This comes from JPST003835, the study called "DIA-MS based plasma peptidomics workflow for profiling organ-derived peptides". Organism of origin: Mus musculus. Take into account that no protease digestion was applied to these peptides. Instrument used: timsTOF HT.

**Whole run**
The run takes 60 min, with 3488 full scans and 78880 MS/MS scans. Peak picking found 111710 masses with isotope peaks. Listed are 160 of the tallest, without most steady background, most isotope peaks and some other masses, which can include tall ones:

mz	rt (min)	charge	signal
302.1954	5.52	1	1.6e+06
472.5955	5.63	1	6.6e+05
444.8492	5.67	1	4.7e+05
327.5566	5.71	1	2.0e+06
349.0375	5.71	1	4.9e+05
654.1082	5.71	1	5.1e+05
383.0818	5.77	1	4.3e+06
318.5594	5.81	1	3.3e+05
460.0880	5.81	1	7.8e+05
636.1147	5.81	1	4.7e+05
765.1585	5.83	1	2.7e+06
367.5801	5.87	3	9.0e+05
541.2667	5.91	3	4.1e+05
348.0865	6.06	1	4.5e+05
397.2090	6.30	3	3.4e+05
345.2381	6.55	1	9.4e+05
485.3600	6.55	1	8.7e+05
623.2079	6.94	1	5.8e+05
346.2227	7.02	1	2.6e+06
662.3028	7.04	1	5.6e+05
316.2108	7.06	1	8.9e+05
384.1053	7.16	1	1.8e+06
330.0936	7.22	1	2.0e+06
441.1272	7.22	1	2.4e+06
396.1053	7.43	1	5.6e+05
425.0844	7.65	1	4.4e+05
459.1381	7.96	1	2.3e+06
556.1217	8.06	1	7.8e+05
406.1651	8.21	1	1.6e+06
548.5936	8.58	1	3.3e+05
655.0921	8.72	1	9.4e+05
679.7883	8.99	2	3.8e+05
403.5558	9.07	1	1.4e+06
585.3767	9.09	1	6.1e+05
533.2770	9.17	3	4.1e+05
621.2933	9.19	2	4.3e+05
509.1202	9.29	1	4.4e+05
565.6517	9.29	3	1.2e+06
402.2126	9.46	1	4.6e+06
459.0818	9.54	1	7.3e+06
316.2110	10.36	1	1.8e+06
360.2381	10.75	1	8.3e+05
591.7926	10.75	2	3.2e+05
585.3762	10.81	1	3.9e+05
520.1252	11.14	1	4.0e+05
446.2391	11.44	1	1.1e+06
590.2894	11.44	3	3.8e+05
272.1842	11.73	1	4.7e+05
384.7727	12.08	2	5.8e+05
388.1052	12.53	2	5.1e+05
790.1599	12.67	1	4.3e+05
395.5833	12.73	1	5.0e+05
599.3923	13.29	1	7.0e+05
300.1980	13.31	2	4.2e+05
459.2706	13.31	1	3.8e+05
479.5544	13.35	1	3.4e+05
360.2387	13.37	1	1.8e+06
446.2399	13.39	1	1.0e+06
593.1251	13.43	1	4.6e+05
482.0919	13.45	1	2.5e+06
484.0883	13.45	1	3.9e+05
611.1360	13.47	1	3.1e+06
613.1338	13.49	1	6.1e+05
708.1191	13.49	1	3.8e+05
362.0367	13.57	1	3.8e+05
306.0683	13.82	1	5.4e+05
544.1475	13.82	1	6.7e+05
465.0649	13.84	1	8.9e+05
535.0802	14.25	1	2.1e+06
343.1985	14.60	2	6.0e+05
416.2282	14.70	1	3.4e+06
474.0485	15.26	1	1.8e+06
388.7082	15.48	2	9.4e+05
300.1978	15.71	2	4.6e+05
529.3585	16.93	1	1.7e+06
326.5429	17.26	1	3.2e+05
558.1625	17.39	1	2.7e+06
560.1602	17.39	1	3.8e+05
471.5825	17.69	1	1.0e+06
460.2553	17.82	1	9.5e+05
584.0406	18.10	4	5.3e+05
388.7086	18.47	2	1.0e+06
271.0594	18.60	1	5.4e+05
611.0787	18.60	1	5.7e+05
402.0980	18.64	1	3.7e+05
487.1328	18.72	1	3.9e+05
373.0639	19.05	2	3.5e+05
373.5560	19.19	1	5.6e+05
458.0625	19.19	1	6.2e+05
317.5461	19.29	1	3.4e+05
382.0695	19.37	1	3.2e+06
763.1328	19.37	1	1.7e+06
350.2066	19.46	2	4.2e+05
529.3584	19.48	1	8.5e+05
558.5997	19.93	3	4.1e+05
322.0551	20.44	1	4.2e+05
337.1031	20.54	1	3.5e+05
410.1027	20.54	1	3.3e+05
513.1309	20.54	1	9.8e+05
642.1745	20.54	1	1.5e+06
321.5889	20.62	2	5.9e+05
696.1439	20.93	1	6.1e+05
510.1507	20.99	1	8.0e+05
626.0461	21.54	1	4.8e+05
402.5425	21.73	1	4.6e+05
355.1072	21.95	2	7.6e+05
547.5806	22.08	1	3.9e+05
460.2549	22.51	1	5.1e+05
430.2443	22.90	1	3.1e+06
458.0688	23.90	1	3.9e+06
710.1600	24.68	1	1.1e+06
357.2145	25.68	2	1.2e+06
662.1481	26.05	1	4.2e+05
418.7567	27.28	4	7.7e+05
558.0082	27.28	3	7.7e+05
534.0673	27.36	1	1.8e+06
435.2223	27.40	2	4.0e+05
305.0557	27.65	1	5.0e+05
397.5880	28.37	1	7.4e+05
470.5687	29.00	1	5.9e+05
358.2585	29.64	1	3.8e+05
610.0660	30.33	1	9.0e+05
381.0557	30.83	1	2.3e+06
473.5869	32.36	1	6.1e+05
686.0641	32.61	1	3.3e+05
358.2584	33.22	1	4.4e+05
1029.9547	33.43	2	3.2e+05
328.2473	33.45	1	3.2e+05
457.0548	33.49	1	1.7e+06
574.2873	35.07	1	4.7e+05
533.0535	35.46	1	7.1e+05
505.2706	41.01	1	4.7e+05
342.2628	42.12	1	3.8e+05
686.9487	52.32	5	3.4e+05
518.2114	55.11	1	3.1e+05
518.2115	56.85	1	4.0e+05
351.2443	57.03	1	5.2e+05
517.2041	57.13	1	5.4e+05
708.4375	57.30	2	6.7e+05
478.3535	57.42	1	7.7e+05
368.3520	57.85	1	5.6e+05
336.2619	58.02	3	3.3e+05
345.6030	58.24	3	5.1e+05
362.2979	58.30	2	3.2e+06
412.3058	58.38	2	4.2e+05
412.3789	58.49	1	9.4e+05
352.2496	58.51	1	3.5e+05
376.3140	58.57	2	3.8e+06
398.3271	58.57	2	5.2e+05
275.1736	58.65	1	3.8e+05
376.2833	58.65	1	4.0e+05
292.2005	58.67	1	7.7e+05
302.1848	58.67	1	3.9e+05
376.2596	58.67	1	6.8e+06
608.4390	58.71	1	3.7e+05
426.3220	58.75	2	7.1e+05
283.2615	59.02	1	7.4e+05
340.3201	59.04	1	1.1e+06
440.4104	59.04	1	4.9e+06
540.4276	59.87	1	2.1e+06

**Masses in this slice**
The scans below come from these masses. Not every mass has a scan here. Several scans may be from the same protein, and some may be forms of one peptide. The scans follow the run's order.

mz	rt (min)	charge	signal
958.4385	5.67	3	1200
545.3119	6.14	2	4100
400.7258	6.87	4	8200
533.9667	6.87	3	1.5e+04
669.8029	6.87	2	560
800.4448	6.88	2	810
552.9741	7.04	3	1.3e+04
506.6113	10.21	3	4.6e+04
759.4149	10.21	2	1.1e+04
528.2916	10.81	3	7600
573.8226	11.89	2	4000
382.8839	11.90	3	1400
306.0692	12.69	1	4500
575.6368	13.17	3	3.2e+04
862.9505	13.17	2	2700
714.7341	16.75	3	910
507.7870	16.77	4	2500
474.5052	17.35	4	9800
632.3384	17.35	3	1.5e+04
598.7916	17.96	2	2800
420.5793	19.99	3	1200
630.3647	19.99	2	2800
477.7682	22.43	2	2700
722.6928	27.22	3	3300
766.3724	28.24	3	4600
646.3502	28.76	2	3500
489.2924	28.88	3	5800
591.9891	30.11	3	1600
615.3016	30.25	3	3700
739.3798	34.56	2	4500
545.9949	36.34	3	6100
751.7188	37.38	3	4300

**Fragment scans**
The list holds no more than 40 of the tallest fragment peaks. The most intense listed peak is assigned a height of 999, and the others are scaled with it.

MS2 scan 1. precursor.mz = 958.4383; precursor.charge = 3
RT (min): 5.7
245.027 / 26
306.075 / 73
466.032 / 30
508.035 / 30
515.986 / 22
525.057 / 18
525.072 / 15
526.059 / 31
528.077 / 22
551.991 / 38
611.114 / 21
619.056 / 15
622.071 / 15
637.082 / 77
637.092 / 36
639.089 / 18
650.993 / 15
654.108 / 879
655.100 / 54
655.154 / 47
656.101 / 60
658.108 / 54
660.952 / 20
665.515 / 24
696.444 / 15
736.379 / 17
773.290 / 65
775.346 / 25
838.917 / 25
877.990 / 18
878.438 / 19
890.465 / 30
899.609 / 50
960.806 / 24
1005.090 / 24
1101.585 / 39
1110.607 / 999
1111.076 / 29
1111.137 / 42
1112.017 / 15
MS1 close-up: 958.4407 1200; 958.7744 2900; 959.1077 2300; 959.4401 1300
Hits: unassigned

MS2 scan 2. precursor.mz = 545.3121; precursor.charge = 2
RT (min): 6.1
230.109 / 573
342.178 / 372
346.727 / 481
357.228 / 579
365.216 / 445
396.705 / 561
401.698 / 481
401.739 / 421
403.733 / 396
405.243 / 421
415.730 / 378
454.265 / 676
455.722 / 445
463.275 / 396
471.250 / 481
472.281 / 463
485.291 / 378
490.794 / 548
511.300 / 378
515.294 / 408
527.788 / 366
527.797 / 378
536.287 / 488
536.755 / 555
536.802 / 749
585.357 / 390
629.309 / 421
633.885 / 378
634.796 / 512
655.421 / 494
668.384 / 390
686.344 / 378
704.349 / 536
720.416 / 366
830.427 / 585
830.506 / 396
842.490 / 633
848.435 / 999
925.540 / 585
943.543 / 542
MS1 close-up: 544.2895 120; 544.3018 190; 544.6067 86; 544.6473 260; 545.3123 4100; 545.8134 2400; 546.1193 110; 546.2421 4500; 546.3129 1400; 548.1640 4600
Hits:
  KIETKIETAG - very likely
Fragment ions: 848.435 (y8); 472.281 (b4); 357.228 (b6 2+); 842.490 (b7); 943.543 (b8); 830.427 (y8-H2O); 454.265 (b4-H2O); 925.540 (b8-H2O); 463.275 (b8-H2O 2+); 536.802 (precursor-NH3 2+)

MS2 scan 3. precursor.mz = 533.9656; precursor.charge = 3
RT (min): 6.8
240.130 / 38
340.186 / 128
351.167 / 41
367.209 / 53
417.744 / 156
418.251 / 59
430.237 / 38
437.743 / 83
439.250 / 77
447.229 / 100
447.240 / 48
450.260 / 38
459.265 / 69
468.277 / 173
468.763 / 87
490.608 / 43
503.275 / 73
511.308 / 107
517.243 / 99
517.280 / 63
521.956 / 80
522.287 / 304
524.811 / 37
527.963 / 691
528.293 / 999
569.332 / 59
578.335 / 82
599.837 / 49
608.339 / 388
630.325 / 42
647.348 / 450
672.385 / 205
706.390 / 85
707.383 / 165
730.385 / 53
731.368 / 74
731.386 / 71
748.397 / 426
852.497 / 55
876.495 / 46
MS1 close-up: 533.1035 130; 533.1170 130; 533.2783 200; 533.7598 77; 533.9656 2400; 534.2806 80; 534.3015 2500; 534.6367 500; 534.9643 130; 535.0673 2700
Hits:
  QQKPLEKTISSRAN - near certain
Fragment ions: 447.229 (y4); 647.348 (y6); 748.397 (y7); 876.495 (y8); 503.275 (y9 2+); 608.339 (y11 2+); 672.385 (y12 2+); 852.497 (b7); 517.243 (y5-NH3); 630.325 (y6-NH3); 730.385 (y7-H2O); 731.368 (y7-NH3); 430.237 (y8-NH3 2+); 599.837 (y11-NH3 2+); 367.209 (b3-H2O); 578.335 (b5-NH3); 706.390 (b6-H2O); 707.383 (b6-NH3); 417.744 (b7-H2O 2+); 468.277 (b8-H2O 2+); 468.763 (b8-NH3 2+); 524.811 (b9-H2O 2+); 527.963 (precursor-H2O 3+); 528.293 (precursor-NH3 3+); 340.186 (internal PLE); 569.332 (internal PLEKT)

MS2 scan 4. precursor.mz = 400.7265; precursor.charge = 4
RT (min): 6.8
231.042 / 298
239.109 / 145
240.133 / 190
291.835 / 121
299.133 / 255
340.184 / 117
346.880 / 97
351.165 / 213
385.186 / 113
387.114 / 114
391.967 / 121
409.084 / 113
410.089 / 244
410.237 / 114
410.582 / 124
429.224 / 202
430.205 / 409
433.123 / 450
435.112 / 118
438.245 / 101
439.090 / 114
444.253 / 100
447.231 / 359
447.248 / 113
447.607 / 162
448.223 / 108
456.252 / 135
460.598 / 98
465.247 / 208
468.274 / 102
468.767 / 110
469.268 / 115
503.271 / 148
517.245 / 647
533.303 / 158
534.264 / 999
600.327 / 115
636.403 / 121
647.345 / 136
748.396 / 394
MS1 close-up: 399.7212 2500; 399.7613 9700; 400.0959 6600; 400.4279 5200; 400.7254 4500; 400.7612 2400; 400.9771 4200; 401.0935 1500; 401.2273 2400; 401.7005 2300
Same neutral mass as scan 3, at another charge and at about the same time. Shared peaks include that scan's y4, y6, y7 and y9 2+.
Hits:
  QQKPLEKTISSRAN - very likely
Fragment ions: 447.231 (y4); 534.264 (y5); 647.345 (y6); 748.396 (y7); 503.271 (y9 2+); 429.224 (y4-H2O); 430.205 (y4-NH3); 465.247 (b4-NH3); 468.274 (b8-H2O 2+)

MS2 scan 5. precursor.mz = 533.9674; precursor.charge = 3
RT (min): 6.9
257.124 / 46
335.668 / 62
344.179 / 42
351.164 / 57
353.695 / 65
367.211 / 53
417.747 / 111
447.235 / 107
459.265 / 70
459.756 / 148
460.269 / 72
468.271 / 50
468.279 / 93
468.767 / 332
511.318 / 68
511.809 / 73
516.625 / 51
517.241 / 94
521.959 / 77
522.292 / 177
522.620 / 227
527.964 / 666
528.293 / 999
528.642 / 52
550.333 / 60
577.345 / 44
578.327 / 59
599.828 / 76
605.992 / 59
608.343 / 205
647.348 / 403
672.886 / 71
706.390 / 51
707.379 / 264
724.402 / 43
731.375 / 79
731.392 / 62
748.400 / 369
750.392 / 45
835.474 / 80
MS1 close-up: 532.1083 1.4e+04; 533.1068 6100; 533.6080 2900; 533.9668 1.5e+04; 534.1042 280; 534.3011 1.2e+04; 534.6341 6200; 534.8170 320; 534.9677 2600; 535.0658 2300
Same neutral mass as scan 4, at another charge and at about the same time. Recurring here: that scan's y4, y6 and y7.
Hits:
  QQKPLEKTISSRAN - very likely
Fragment ions: 447.235 (y4); 647.348 (y6); 748.400 (y7); 608.343 (y11 2+); 257.124 (b2); 724.402 (b6); 517.241 (y5-NH3); 731.375 (y7-NH3); 599.828 (y11-NH3 2+); 367.211 (b3-H2O); 577.345 (b5-H2O); 578.327 (b5-NH3); 706.390 (b6-H2O); 707.379 (b6-NH3); 353.695 (b6-H2O 2+); 835.474 (b7-NH3); 417.747 (b7-H2O 2+); 468.271 (b8-H2O 2+); 468.767 (b8-NH3 2+); 527.964 (precursor-H2O 3+); 528.293 (precursor-NH3 3+)

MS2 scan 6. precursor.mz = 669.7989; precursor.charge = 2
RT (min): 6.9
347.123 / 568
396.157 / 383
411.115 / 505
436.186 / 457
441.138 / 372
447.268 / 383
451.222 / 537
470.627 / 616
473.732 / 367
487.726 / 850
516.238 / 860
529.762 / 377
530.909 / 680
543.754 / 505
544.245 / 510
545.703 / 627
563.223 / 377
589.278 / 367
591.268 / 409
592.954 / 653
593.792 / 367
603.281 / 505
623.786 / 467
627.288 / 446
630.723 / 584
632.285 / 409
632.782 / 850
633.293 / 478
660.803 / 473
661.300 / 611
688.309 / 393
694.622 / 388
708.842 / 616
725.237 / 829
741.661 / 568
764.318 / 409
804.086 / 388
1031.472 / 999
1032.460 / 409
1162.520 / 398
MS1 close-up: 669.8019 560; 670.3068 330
Hits:
  MGTNRGASQAGMTG - very likely
Fragment ions: 436.186 (y5); 688.309 (b7); 487.726 (b10 2+); 1031.472 (b11); 516.238 (b11 2+); 1162.520 (b12); 632.285 (b13 2+); 1032.460 (y11-NH3); 660.803 (precursor-H2O 2+); 661.300 (precursor-H2O 2+ isotope)

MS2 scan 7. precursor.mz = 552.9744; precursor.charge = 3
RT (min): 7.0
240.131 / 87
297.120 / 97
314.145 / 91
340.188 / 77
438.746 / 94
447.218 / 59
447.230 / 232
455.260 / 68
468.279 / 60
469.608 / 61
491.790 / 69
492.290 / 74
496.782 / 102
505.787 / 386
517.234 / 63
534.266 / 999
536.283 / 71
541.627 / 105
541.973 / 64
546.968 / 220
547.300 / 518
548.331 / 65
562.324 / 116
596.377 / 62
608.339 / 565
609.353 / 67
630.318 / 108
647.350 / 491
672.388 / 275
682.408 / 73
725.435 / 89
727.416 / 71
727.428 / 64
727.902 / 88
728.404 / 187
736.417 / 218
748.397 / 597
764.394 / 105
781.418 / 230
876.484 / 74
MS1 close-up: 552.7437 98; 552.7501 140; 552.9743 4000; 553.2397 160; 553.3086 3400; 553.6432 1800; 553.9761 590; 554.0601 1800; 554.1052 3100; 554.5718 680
Compared with scan 5, the neutral mass is about 57.02 Da heavier. Recurring here: that scan's y4, y6, y7 and y11 2+. Moved by the same mass: scan 5's b2 to 314.145 (b3 here), b6 to 781.418 (b7 here).
Hits:
  GQQKPLEKTISSRAN - near certain
Fragment ions: 447.230 (y4); 534.266 (y5); 647.350 (y6); 748.397 (y7); 876.484 (y8); 438.746 (y8 2+); 608.339 (y11 2+); 672.388 (y12 2+); 736.417 (y13 2+); 314.145 (b3); 781.418 (b7); 455.260 (b8 2+); 505.787 (b9 2+); 562.324 (b10 2+); 727.416 (b13 2+); 517.234 (y5-NH3); 630.318 (y6-NH3); 727.902 (y13-NH3 2+); 297.120 (b3-NH3); 764.394 (b7-NH3); 496.782 (b9-H2O 2+); 546.968 (precursor-H2O 3+); 547.300 (precursor-NH3 3+); 340.188 (internal PLE); 468.279 (internal KPLE)

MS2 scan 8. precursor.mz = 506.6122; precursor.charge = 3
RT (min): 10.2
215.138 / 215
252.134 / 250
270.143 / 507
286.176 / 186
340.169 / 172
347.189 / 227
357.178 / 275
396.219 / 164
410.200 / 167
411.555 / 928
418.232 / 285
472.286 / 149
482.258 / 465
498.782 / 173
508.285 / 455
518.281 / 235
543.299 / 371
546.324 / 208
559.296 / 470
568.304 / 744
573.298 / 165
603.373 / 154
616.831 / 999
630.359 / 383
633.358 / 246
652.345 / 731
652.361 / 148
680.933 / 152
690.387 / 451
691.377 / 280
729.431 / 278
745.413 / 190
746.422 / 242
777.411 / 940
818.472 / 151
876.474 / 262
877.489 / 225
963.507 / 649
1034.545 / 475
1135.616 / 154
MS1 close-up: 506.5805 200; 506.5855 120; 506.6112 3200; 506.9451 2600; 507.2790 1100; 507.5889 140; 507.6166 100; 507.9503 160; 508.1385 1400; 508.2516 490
Hits:
  TLAPTASVSGSKAKAE - near certain
Fragment ions: 347.189 (y3); 418.232 (y4); 546.324 (y5); 633.358 (y6); 690.387 (y7); 777.411 (y8); 876.474 (y9); 963.507 (y10); 482.258 (y10 2+); 1034.545 (y11); 1135.616 (y12); 568.304 (y12 2+); 616.831 (y13 2+); 411.555 (y13 3+); 652.345 (y14 2+); 215.138 (b2); 286.176 (b3); 559.296 (y12-H2O 2+); 252.134 (internal APT-H2O); 270.143 (internal APT); 357.178 (internal PTAS)

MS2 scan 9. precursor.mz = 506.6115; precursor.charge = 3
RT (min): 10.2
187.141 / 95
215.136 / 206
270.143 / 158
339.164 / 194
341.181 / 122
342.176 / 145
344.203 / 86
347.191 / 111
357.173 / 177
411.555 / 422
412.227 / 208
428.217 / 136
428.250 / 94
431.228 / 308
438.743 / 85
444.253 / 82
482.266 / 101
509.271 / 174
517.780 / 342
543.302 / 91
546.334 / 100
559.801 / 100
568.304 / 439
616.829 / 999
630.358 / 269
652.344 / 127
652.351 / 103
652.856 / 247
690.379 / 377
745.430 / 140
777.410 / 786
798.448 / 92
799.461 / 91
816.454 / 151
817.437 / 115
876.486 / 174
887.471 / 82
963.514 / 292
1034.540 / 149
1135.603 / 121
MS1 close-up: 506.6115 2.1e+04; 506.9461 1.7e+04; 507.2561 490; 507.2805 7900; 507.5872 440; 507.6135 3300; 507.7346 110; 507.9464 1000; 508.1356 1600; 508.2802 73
Same precursor as scan 8 and at about the same time. Recurring here: that scan's y10, y10 2+, y11, y12, y12 2+, y13 2+, y13 3+ and y14 2+.
Hits:
  TLAPTASVSGSKAKAE - near certain
Fragment ions: 347.191 (y3); 546.334 (y5); 690.379 (y7); 777.410 (y8); 876.486 (y9); 438.743 (y9 2+); 963.514 (y10); 482.266 (y10 2+); 1034.540 (y11); 517.780 (y11 2+); 1135.603 (y12); 568.304 (y12 2+); 616.829 (y13 2+); 411.555 (y13 3+); 652.344 (y14 2+); 215.136 (b2); 509.271 (y11-NH3 2+); 187.141 (a2); 270.143 (internal APT); 341.181 (internal APTA)

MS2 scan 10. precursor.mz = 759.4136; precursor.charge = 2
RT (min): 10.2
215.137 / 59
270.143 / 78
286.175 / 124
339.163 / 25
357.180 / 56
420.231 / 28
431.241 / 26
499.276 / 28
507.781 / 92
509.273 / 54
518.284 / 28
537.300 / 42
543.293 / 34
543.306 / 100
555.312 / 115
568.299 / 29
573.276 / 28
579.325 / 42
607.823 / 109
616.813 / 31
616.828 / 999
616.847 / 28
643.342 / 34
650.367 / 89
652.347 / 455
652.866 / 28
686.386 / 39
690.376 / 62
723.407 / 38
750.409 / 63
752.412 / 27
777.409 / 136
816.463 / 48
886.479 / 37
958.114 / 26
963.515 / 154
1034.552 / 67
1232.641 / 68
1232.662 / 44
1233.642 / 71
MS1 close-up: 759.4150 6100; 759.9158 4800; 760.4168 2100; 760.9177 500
Same neutral mass as scan 9, in a different charge state and at about the same time. The peaks in common include that scan's b2, y7, y8, y10, y11, y12 2+, y13 2+ and y14 2+.
Hits:
  TLAPTASVSGSKAKAE - near certain
Fragment ions: 690.376 (y7); 777.409 (y8); 963.515 (y10); 1034.552 (y11); 568.299 (y12 2+); 1232.641 (y13); 616.828 (y13 2+); 652.347 (y14 2+); 215.137 (b2); 286.175 (b3); 555.312 (b6); 650.367 (b14 2+); 509.273 (y11-NH3 2+); 607.823 (y13-H2O 2+); 643.342 (y14-H2O 2+); 537.300 (b6-H2O); 723.407 (b8-H2O); 750.409 (precursor-H2O 2+); 270.143 (internal APT); 1233.642 (y13 isotope)

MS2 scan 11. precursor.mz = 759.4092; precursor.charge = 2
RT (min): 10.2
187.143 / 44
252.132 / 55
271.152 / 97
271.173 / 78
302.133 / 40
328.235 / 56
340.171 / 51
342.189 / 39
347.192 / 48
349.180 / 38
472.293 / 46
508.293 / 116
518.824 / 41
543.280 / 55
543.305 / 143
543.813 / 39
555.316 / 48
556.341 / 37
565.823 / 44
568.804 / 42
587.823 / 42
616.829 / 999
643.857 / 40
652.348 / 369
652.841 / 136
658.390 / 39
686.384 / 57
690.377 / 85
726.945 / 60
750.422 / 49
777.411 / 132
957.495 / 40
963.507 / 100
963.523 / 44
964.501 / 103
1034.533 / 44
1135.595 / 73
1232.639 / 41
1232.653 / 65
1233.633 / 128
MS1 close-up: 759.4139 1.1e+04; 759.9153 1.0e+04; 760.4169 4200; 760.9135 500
The same precursor as scan 10 and at about the same time. Recurring here: scan 10's b6, y7, y8, y10, y13, y13 2+ and y14 2+.
Hits:
  TLAPTASVSGSKAKAE - near certain
Fragment ions: 347.192 (y3); 690.377 (y7); 777.411 (y8); 963.507 (y10); 1135.595 (y12); 1232.653 (y13); 616.829 (y13 2+); 652.348 (y14 2+); 555.316 (b6); 187.143 (a2); 328.235 (internal KAK); 543.280 (internal PTASVS)

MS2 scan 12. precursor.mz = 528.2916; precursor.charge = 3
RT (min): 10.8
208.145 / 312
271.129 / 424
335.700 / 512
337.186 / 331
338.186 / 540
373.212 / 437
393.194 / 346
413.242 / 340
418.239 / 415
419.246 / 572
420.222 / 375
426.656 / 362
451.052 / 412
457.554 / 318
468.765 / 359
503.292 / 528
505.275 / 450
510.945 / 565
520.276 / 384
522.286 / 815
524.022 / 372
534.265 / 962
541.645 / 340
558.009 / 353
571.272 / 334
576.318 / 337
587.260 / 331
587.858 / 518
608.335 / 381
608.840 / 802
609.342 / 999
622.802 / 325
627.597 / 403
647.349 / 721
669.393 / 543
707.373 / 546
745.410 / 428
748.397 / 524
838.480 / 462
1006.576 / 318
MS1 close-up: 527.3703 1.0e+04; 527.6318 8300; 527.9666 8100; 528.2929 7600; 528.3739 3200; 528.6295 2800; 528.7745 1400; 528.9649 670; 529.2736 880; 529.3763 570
Against scan 3, the neutral mass is about 17.02 Da lighter. Recurring here: that scan's y6, y7 and y11 2+.
Hits:
  (pyro)-QQKPLEKTISSRAN - very likely
Fragment ions: 534.265 (y5); 647.349 (y6); 748.397 (y7); 608.335 (y11 2+); 707.373 (b6); 418.239 (b7 2+); 468.765 (b8 2+); 522.286 (precursor-H2O 3+)
Probable co-eluting peptide: APAPAPAPAPAPAKPKE [z=3] - 337.186 (b4); 373.212 (y3); 505.275 (b6); 576.318 (b7); 669.393 (y6)

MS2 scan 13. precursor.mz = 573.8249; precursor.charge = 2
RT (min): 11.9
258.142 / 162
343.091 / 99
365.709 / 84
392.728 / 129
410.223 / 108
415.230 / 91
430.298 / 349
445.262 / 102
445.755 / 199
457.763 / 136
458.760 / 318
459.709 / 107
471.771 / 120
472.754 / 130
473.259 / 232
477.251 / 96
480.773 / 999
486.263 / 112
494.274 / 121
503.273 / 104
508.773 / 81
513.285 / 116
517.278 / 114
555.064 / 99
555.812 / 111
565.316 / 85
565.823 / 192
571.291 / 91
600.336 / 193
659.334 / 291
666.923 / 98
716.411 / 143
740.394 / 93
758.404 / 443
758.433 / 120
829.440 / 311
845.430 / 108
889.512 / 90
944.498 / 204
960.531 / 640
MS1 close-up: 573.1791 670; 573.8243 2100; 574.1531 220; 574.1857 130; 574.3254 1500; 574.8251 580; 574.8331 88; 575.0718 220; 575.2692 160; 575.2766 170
Hits:
  SVASDEKKVAL - near certain
Fragment ions: 430.298 (y4); 889.512 (y8); 445.262 (y8 2+); 960.531 (y9); 480.773 (y9 2+); 258.142 (b3); 845.430 (b8); 944.498 (b9); 472.754 (b9 2+); 392.728 (y7-H2O 2+); 471.771 (y9-H2O 2+); 565.316 (precursor-NH3 2+)

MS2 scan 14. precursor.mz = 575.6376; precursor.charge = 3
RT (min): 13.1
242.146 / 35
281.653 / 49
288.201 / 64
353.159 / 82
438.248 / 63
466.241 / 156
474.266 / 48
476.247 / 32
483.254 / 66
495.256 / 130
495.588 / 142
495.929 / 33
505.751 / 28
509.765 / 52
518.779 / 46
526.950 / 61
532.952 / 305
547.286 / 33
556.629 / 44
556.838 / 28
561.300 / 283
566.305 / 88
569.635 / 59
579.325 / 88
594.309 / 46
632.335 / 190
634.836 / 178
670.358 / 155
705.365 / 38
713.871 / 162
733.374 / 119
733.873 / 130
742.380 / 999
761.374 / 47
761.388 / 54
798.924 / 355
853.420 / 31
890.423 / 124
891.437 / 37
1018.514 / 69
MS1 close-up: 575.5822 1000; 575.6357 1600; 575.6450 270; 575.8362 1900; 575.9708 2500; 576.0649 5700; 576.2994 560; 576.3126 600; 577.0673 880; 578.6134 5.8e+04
Hits:
  GAIGSAHLKEEASGELR - near certain
Fragment ions: 288.201 (y2); 474.266 (y4); 561.300 (y5); 632.335 (y6); 761.374 (y7); 890.423 (y8); 1018.514 (y9); 509.765 (y9 2+); 566.305 (y10 2+); 634.836 (y11 2+); 670.358 (y12 2+); 713.871 (y13 2+); 742.380 (y14 2+); 495.256 (y14 3+); 798.924 (y15 2+); 532.952 (y15 3+); 556.629 (y16 3+); 242.146 (b3); 594.309 (b7); 547.286 (b11 2+); 705.365 (y13-NH3 2+); 733.374 (y14-H2O 2+); 733.873 (y14-NH3 2+); 569.635 (precursor-H2O 3+); 353.159 (internal GSAH); 495.588 (y14 3+ isotope)

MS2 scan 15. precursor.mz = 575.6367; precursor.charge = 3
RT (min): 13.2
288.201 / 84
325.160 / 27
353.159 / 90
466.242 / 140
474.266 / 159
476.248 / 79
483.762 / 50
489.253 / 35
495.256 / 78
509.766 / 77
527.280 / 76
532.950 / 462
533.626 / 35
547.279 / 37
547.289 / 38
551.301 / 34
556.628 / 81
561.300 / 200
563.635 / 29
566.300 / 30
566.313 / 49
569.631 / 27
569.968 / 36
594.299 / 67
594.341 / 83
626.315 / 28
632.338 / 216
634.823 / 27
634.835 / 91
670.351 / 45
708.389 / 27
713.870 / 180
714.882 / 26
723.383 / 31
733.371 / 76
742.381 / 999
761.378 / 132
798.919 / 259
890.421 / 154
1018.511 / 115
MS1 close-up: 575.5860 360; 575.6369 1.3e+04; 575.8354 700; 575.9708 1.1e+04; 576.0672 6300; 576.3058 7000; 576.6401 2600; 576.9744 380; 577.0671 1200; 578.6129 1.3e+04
Same precursor as scan 14 and at about the same time. The peaks in common include that scan's y11 2+, y12 2+, y13 2+, y14 2+, y14 3+, y15 2+, y15 3+ and y16 3+.
Hits:
  GAIGSAHLKEEASGELR - near certain
Fragment ions: 288.201 (y2); 474.266 (y4); 561.300 (y5); 632.338 (y6); 761.378 (y7); 890.421 (y8); 1018.511 (y9); 509.766 (y9 2+); 566.300 (y10 2+); 634.835 (y11 2+); 670.351 (y12 2+); 713.870 (y13 2+); 742.381 (y14 2+); 495.256 (y14 3+); 798.919 (y15 2+); 532.950 (y15 3+); 556.628 (y16 3+); 594.299 (b7); 547.289 (b11 2+); 626.315 (b13 2+); 733.371 (y14-H2O 2+); 569.631 (precursor-H2O 3+); 569.968 (precursor-NH3 3+); 353.159 (internal GSAH)

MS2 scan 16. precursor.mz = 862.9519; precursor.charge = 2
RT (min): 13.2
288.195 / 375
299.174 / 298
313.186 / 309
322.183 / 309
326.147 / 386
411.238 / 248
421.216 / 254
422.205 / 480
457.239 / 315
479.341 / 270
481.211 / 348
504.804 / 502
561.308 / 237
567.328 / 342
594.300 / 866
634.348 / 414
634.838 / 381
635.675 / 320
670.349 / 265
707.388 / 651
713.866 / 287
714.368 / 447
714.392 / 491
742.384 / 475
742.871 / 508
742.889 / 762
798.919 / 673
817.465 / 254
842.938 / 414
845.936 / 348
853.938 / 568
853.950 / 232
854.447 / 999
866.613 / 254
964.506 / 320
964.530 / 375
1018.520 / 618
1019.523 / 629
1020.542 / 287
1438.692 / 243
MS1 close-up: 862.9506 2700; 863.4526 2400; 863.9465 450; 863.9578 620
The same neutral mass as scan 15, at another charge and at about the same time. Recurring here: scan 15's b7, y5, y9, y11 2+, y12 2+, y13 2+, y14 2+ and y15 2+.
Hits:
  GAIGSAHLKEEASGELR - near certain
Fragment ions: 561.308 (y5); 1018.520 (y9); 634.838 (y11 2+); 670.349 (y12 2+); 713.866 (y13 2+); 742.384 (y14 2+); 798.919 (y15 2+); 299.174 (b4); 457.239 (b6); 594.300 (b7); 707.388 (b8); 964.530 (b10); 817.465 (b9-H2O); 853.950 (precursor-H2O 2+); 854.447 (precursor-NH3 2+); 714.368 (y13 2+ isotope); 742.889 (y14 2+ isotope); 1019.523 (y9 isotope)

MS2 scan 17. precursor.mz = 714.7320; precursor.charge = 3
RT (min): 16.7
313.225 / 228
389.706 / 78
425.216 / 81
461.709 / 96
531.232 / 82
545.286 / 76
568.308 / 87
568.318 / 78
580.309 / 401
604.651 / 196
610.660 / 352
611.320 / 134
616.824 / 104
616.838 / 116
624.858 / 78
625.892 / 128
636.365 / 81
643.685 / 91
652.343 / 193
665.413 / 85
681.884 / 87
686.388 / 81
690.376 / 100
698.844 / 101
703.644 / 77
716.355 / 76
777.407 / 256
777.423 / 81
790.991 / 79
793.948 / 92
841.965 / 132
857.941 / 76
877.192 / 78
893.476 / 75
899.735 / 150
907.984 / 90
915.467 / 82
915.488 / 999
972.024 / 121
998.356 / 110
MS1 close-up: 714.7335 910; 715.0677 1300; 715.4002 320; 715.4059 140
Compared with scan 8, the neutral mass is about 624.36 Da heavier. Shared peaks include that scan's y7, y8, y12 2+, y13 2+ and y14 2+.
Hits:
  AKIPGTGTLAPTASVSGSKAKAE - very likely
Fragment ions: 690.376 (y7); 777.407 (y8); 568.308 (y12 2+); 616.824 (y13 2+); 652.343 (y14 2+); 915.488 (y20 2+); 610.660 (y20 3+); 972.024 (y21 2+); 313.225 (b3); 857.941 (y19-H2O 2+); 624.858 (b14-H2O 2+)

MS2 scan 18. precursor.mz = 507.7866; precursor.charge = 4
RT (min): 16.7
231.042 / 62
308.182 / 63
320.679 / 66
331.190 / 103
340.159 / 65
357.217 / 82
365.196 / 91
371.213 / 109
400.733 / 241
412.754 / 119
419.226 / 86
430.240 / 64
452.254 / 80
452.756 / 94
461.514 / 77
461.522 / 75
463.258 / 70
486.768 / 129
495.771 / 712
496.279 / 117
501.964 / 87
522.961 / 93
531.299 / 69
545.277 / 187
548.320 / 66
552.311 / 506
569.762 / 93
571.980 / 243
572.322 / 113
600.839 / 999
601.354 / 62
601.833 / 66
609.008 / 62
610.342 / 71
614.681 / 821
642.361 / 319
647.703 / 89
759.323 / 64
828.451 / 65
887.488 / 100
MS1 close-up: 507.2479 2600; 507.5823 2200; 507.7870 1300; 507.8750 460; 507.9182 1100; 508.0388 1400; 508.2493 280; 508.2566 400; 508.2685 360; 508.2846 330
Hits:
  SVKEREVPISLEVSRGSR - near certain
Fragment ions: 331.190 (y6 2+); 452.254 (y8 2+); 495.771 (y9 2+); 552.311 (y10 2+); 600.839 (y11 2+); 571.980 (y15 3+); 614.681 (y16 3+); 647.703 (y17 3+); 365.196 (b6 2+); 828.451 (b7); 463.258 (b8 2+); 545.277 (y5-NH3); 486.768 (y9-H2O 2+)

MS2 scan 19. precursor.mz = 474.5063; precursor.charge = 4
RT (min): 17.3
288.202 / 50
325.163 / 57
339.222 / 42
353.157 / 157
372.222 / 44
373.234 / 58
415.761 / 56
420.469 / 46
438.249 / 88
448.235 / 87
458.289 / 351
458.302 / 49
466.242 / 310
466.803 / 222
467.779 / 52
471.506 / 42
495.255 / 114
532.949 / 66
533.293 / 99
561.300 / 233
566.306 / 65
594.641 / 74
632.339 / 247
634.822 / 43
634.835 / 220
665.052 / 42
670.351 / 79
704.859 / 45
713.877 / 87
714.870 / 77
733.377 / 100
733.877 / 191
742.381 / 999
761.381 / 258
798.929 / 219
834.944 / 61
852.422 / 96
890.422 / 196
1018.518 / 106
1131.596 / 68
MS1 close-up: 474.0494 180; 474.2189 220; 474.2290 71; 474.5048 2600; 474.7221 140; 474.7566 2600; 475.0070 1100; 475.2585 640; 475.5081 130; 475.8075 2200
Compared with scan 14, this peptide measures about 170.11 Da heavier. Shared peaks include that scan's y10 2+, y11 2+, y12 2+, y13 2+, y14 2+, y14 3+, y15 2+ and y15 3+.
Hits:
  LGGAIGSAHLKEEASGELR - near certain
Fragment ions: 288.202 (y2); 561.300 (y5); 632.339 (y6); 761.381 (y7); 890.422 (y8); 1018.518 (y9); 1131.596 (y10); 566.306 (y10 2+); 634.835 (y11 2+); 670.351 (y12 2+); 713.877 (y13 2+); 742.381 (y14 2+); 495.255 (y14 3+); 798.929 (y15 2+); 532.949 (y15 3+); 594.641 (y18 3+); 704.859 (y13-H2O 2+); 733.377 (y14-H2O 2+); 733.877 (y14-NH3 2+); 852.422 (b18-NH3 2+); 353.157 (internal GSAH)

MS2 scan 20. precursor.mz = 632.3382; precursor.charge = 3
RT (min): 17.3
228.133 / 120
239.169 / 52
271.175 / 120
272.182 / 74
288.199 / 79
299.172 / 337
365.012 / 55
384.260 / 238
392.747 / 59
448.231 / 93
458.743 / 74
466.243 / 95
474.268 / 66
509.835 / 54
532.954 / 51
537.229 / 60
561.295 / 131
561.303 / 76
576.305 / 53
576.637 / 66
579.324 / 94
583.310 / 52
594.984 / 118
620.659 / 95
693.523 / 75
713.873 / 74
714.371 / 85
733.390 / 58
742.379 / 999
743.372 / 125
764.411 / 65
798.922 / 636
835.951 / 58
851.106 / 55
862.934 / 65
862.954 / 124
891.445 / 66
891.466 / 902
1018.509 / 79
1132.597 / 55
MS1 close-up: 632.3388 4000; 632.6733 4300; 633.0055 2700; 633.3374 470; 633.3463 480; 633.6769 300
The same neutral mass as scan 19, at another charge and at about the same time. The peaks in common include that scan's y2, y5, y9, y13 2+, y14 2+ and y15 2+.
Hits:
  LGGAIGSAHLKEEASGELR - near certain
Fragment ions: 288.199 (y2); 474.268 (y4); 561.295 (y5); 1018.509 (y9); 713.873 (y13 2+); 742.379 (y14 2+); 798.922 (y15 2+); 862.954 (y17 2+); 891.466 (y18 2+); 228.133 (b3); 299.172 (b4); 764.411 (b9); 271.175 (y2-NH3); 743.372 (y7-H2O); 714.371 (y13 2+ isotope)

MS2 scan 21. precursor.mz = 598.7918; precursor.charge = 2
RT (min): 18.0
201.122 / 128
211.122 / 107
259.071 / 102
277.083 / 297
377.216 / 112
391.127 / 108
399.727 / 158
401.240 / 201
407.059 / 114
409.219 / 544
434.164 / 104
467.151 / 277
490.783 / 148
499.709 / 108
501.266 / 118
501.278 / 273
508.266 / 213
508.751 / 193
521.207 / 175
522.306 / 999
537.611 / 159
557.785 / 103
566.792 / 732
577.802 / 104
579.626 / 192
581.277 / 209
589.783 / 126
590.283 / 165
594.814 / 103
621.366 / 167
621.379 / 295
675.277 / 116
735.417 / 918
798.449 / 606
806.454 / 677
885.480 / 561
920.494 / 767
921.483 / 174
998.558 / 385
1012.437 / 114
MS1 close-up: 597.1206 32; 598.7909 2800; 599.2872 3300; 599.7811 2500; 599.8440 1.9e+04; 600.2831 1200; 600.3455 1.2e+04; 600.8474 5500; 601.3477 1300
Hits: unassigned

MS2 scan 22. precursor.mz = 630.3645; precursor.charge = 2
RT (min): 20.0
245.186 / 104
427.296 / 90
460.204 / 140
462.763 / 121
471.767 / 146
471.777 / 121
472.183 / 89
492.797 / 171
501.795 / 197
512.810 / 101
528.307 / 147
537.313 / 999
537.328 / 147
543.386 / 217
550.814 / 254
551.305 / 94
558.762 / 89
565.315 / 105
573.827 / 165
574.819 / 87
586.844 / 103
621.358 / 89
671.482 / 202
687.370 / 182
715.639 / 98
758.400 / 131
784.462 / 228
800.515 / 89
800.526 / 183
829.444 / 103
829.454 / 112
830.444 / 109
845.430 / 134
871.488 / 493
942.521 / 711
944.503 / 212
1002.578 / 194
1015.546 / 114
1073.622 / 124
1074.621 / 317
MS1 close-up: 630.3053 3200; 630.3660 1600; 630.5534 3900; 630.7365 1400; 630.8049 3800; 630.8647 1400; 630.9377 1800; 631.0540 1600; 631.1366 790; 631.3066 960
Against scan 13, the neutral mass is about 113.08 Da heavier. Shared peaks include scan 13's b8 and b9. Shifted by that mass, divided by the ion's charge: that scan's y4 to 543.386 (y5 here), y8 to 1002.578 (y9 here), y8 2+ to 501.795 (y9 2+ here), y9 to 1073.622 (y10 here), y9 2+ to 537.313 (y10 2+ here).
Hits:
  SVASDEKKVALL - near certain
Fragment ions: 245.186 (y2); 543.386 (y5); 671.482 (y6); 800.526 (y7); 1002.578 (y9); 501.795 (y9 2+); 1073.622 (y10); 537.313 (y10 2+); 586.844 (y11 2+); 460.204 (b5); 845.430 (b8); 944.503 (b9); 1015.546 (b10); 528.307 (y10-H2O 2+); 621.358 (precursor-H2O 2+)

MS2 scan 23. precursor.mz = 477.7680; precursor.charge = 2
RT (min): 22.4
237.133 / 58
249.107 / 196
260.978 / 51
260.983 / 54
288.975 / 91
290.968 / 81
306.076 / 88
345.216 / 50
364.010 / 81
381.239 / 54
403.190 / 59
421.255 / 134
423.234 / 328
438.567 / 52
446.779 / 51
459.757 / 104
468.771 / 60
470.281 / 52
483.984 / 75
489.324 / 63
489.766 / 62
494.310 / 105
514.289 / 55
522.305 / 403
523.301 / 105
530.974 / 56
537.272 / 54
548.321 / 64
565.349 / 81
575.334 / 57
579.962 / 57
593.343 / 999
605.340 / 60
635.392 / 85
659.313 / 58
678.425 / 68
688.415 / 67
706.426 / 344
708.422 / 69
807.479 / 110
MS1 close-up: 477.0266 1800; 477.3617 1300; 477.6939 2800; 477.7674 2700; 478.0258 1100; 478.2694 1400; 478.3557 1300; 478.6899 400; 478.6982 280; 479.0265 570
Hits:
  ATLHVALTE - near certain
Fragment ions: 249.107 (y2); 423.234 (b4); 522.305 (b5); 593.343 (b6); 706.426 (b7); 807.479 (b8); 514.289 (y5-H2O); 575.334 (b6-H2O); 688.415 (b7-H2O); 494.310 (a5); 565.349 (a6); 237.133 (internal HV); 421.255 (internal LHVA)

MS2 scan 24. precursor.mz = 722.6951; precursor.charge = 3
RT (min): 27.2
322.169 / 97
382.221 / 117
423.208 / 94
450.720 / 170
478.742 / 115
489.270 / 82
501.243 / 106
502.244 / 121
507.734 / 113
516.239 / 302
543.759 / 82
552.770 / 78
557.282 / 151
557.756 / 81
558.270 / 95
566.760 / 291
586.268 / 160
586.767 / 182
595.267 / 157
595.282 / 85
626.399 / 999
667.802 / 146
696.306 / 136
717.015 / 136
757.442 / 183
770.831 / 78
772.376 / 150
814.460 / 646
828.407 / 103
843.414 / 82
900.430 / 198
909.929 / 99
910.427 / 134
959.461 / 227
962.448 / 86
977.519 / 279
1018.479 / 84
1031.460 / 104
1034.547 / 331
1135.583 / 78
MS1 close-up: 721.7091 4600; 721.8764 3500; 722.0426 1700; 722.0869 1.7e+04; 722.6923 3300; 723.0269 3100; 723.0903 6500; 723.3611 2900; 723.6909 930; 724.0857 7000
Hits:
  GTNRGASQAGMTGYGMPRQIL - near certain
Fragment ions: 626.399 (y5); 757.442 (y6); 814.460 (y7); 977.519 (y8); 489.270 (y8 2+); 1034.547 (y9); 1135.583 (y10); 557.282 (b6); 772.376 (b8); 843.414 (b9); 900.430 (b10); 450.720 (b10 2+); 1031.460 (b11); 516.239 (b11 2+); 566.760 (b12 2+); 595.267 (b13 2+); 770.831 (b16 2+); 507.734 (b11-NH3 2+); 557.756 (b12-H2O 2+); 586.268 (b13-H2O 2+); 586.767 (b13-NH3 2+); 667.802 (b14-H2O 2+); 696.306 (b15-H2O 2+); 717.015 (precursor-NH3 3+); 382.221 (internal PRQ)

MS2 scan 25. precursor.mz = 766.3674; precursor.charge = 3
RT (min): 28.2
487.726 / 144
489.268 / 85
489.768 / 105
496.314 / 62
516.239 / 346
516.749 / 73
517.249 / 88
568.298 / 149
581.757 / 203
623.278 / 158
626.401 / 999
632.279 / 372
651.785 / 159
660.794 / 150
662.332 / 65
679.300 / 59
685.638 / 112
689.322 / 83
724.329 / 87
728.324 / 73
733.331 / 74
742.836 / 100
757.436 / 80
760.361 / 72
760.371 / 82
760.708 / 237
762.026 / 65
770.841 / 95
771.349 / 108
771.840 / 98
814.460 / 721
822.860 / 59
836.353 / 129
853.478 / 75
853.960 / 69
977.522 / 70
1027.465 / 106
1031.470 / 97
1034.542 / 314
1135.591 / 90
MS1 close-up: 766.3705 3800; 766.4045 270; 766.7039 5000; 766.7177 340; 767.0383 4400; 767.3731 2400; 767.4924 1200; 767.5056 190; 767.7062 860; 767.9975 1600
Against scan 24, the neutral mass is about 131.02 Da heavier. The peaks in common include scan 24's y5, y6, y7, y8, y8 2+, y9 and y10. Moved by the same mass, divided by the ion's charge: scan 24's b10 to 1031.470 (b11 here), b10 2+ to 516.239 (b11 2+ here), b11 2+ to 581.757 (b12 2+ here), b12 2+ to 632.279 (b13 2+ here), b16 2+ to 836.353 (b17 2+ here).
Hits:
  MGTNRGASQAGMTGYGMPRQIL - very likely
Fragment ions: 626.401 (y5); 757.436 (y6); 814.460 (y7); 977.522 (y8); 489.268 (y8 2+); 1034.542 (y9); 1135.591 (y10); 568.298 (y10 2+); 662.332 (y12 2+); 487.726 (b10 2+); 1031.470 (b11); 516.239 (b11 2+); 581.757 (b12 2+); 632.279 (b13 2+); 660.794 (b14 2+); 770.841 (b16 2+); 836.353 (b17 2+); 623.278 (b13-H2O 2+); 651.785 (b14-H2O 2+); 760.371 (precursor-H2O 3+); 489.768 (y8 2+ isotope); 771.349 (b16 2+ isotope)

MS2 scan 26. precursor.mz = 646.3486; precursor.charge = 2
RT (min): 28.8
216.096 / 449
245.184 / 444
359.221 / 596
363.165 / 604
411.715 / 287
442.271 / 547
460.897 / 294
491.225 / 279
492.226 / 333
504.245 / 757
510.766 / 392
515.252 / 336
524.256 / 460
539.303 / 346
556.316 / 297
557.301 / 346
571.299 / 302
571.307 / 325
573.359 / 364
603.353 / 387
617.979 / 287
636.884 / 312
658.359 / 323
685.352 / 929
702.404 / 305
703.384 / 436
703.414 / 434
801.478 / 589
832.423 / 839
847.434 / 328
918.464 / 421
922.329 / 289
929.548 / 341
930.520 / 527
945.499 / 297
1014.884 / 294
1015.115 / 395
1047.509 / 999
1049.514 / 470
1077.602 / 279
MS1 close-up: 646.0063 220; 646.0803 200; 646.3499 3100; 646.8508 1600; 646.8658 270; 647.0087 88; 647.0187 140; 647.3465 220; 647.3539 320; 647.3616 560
Hits:
  SQFGAVEKAEII - near certain
Fragment ions: 245.184 (y2); 573.359 (y5); 702.404 (y6); 801.478 (y7); 929.548 (y9); 216.096 (b2); 363.165 (b3); 491.225 (b5); 847.434 (b8); 918.464 (b9); 1047.509 (b10); 524.256 (b10 2+); 515.252 (b10-H2O 2+)

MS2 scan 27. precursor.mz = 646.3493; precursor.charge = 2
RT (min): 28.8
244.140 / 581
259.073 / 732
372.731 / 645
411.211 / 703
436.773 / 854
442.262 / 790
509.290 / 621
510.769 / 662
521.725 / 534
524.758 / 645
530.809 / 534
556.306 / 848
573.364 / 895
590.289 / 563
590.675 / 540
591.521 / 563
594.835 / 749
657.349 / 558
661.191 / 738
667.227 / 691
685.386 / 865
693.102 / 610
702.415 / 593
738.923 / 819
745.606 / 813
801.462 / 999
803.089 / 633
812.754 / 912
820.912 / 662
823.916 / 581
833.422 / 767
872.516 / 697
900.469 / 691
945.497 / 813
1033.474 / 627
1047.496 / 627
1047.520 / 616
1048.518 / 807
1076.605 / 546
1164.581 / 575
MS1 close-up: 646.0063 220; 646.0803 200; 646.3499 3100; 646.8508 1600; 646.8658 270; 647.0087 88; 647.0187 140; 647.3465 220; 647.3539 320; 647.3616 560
Same precursor as scan 26 and at about the same time. Recurring here: that scan's b10, y5, y6 and y7.
Hits:
  SQFGAVEKAEII - near certain
Fragment ions: 573.364 (y5); 702.415 (y6); 801.462 (y7); 872.516 (y8); 1076.605 (y10); 590.289 (b6); 1047.520 (b10); 685.386 (y6-NH3); 900.469 (b9-H2O); 1048.518 (b10 isotope)

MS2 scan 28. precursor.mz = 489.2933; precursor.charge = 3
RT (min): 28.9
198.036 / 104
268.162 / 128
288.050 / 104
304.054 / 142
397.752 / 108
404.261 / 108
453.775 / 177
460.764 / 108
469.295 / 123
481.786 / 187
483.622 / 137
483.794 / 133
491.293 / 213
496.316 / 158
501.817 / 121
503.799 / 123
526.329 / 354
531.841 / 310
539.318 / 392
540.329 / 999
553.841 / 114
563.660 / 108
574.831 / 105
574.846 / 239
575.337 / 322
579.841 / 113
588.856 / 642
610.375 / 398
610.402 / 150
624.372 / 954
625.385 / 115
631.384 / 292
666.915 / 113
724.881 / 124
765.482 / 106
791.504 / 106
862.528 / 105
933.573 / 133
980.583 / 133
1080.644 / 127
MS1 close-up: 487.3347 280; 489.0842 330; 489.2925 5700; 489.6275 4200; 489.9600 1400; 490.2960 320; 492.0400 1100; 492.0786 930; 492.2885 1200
Hits:
  GEKPVKVLEVPALS - likely
Fragment ions: 980.583 (b9); 540.329 (b10 2+); 588.856 (b11 2+); 624.372 (b12 2+); 469.295 (y9-H2O 2+); 481.786 (b9-H2O 2+); 579.841 (b11-H2O 2+); 483.622 (precursor-NH3 3+)

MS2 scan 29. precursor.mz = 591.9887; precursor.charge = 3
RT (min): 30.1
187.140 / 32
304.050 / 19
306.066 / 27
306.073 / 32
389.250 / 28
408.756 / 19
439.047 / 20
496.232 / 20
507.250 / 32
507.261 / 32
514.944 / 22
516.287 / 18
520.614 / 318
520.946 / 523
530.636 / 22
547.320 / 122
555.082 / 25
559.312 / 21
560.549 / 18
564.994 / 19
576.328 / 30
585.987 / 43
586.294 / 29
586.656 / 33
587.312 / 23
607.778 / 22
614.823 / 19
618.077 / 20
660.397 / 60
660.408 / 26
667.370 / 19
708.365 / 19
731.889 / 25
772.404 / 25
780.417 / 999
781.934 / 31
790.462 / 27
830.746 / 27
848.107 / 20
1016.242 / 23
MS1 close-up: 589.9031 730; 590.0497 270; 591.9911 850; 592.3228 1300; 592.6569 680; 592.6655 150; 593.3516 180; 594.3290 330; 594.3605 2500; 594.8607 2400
Hits:
  TLPERMKEELSALTR - very likely
Fragment ions: 389.250 (y3); 547.320 (y5); 660.408 (y6); 667.370 (y11 2+); 731.889 (y12 2+); 780.417 (y13 2+); 520.614 (y13 3+); 187.140 (a2); 585.987 (precursor-H2O 3+); 520.946 (y13 3+ isotope)

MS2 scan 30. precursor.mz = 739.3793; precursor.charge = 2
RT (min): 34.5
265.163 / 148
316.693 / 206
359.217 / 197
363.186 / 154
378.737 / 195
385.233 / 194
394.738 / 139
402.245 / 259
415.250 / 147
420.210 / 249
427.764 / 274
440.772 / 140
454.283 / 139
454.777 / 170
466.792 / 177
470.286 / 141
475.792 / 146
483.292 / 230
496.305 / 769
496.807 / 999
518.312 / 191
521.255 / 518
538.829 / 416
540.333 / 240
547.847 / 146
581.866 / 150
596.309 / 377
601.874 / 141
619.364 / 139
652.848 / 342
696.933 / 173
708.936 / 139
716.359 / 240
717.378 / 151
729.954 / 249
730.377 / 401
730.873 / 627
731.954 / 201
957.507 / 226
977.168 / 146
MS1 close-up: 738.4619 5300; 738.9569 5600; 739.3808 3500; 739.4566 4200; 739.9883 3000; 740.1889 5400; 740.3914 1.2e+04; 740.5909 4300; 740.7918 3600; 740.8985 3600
Hits:
  (ac)-MLSWRLQTGSEK - near certain
Fragment ions: 363.186 (y3); 420.210 (y4); 521.255 (y5); 596.309 (y10 2+); 652.848 (y11 2+); 716.359 (b5); 957.507 (b7); 730.377 (precursor-H2O 2+); 730.873 (precursor-NH3 2+)

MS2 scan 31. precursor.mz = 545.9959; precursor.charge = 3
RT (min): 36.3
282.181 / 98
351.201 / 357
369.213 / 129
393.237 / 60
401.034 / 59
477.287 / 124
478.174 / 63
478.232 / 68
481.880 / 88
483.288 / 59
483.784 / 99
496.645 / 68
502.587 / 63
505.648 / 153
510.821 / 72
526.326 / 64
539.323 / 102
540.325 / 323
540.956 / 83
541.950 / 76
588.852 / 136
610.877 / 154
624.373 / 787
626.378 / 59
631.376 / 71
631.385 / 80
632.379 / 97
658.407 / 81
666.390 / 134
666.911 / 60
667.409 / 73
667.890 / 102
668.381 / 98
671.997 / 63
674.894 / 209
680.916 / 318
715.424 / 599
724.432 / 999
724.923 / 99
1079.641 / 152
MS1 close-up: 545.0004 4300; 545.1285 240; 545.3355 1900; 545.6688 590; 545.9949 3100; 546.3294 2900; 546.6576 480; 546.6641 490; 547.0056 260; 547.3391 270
Hits:
  GEKPVKVLEVPALSLG - very likely
Fragment ions: 1079.641 (b10); 540.325 (b10 2+); 588.852 (b11 2+); 624.373 (b12 2+); 680.916 (b13 2+); 724.432 (b14 2+); 539.323 (y6-H2O); 715.424 (b14-H2O 2+); 282.181 (internal PAL); 369.213 (internal PALS)

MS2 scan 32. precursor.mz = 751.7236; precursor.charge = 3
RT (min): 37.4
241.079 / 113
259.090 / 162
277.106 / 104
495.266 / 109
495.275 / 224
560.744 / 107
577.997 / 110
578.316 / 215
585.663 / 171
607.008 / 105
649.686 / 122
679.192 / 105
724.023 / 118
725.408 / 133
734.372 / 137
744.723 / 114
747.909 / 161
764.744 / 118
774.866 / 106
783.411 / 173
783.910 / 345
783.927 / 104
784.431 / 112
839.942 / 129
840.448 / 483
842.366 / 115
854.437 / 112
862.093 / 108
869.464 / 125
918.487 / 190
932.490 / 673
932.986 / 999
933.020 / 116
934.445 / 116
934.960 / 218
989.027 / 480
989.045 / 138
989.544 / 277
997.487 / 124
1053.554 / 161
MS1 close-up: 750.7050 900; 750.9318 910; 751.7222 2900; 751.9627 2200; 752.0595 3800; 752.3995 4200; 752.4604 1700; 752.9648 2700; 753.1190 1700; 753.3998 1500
Hits:
  GVFSSEPRHQLVEVIGQLEE - very likely
Fragment ions: 277.106 (y2); 997.487 (b9); 783.411 (b14 2+); 839.942 (b15 2+); 932.490 (b17 2+); 989.027 (b18 2+); 1053.554 (b19 2+); 259.090 (y2-H2O); 932.986 (b17 2+ isotope)

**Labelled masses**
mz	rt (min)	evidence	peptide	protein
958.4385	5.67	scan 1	unknown	-
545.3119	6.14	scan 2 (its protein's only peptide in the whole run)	KIETKIETAG	Spag1 (rests on one peptide)
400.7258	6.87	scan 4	QQKPLEKTISSRAN	Synm
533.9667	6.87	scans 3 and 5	QQKPLEKTISSRAN	Synm
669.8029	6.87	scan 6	MGTNRGASQAGMTG	Tagln2
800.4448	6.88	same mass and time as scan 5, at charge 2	QQKPLEKTISSRAN	Synm
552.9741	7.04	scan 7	GQQKPLEKTISSRAN	Synm
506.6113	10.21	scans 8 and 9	TLAPTASVSGSKAKAE	Rtn2
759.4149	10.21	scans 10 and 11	TLAPTASVSGSKAKAE	Rtn2
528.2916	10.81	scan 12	(pyro)-QQKPLEKTISSRAN	Synm
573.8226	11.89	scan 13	SVASDEKKVAL	Synm
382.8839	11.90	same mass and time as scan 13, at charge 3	SVASDEKKVAL	Synm
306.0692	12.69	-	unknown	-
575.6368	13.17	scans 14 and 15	GAIGSAHLKEEASGELR	Synm
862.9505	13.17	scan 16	GAIGSAHLKEEASGELR	Synm
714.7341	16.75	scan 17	AKIPGTGTLAPTASVSGSKAKAE	Rtn2
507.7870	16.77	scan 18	SVKEREVPISLEVSRGSR	Synm
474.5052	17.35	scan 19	LGGAIGSAHLKEEASGELR	Synm
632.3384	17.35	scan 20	LGGAIGSAHLKEEASGELR	Synm
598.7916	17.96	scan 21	unknown	-
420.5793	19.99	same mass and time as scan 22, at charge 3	SVASDEKKVALL	Synm
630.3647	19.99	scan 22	SVASDEKKVALL	Synm
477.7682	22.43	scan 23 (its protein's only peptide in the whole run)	ATLHVALTE	Erfe (rests on one peptide)
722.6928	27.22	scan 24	GTNRGASQAGMTGYGMPRQIL	Tagln2
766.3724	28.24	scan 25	MGTNRGASQAGMTGYGMPRQIL	Tagln2
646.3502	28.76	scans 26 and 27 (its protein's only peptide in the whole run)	SQFGAVEKAEII	Hnrnpa0 (rests on one peptide)
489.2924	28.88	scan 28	GEKPVKVLEVPALS (uncertain)	Synm, if the peptide is right
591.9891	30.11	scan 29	TLPERMKEELSALTR	Synm
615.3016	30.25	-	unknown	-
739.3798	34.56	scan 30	(ac)-MLSWRLQTGSEK	Synm
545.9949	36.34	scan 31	GEKPVKVLEVPALSLG	Synm
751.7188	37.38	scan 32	GVFSSEPRHQLVEVIGQLEE	Synm

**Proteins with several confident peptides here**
- Scans 3, 4, 5, 7, 12, 13, 14, 15, 16, 18, 19, 20, 22, 29, 30, 31 and 32: 11 peptides of Synemin (Synm, Q70IV5). These scans cover residues 1-12, 411-425, 572-589, 885-917, 939-973 and 1534-1545 of its 1561 residues. Scan 28 may belong here too.
- Scans 6, 24 and 25: 3 peptides of Transgelin-2 (Tagln2, Q9WVA4). These scans cover residues 178-199 of its 199 residues.
- Scans 8, 9, 10, 11 and 17: 2 peptides of Reticulon-2 (Rtn2, O70622). These scans cover residues 449-471 of its 471 residues.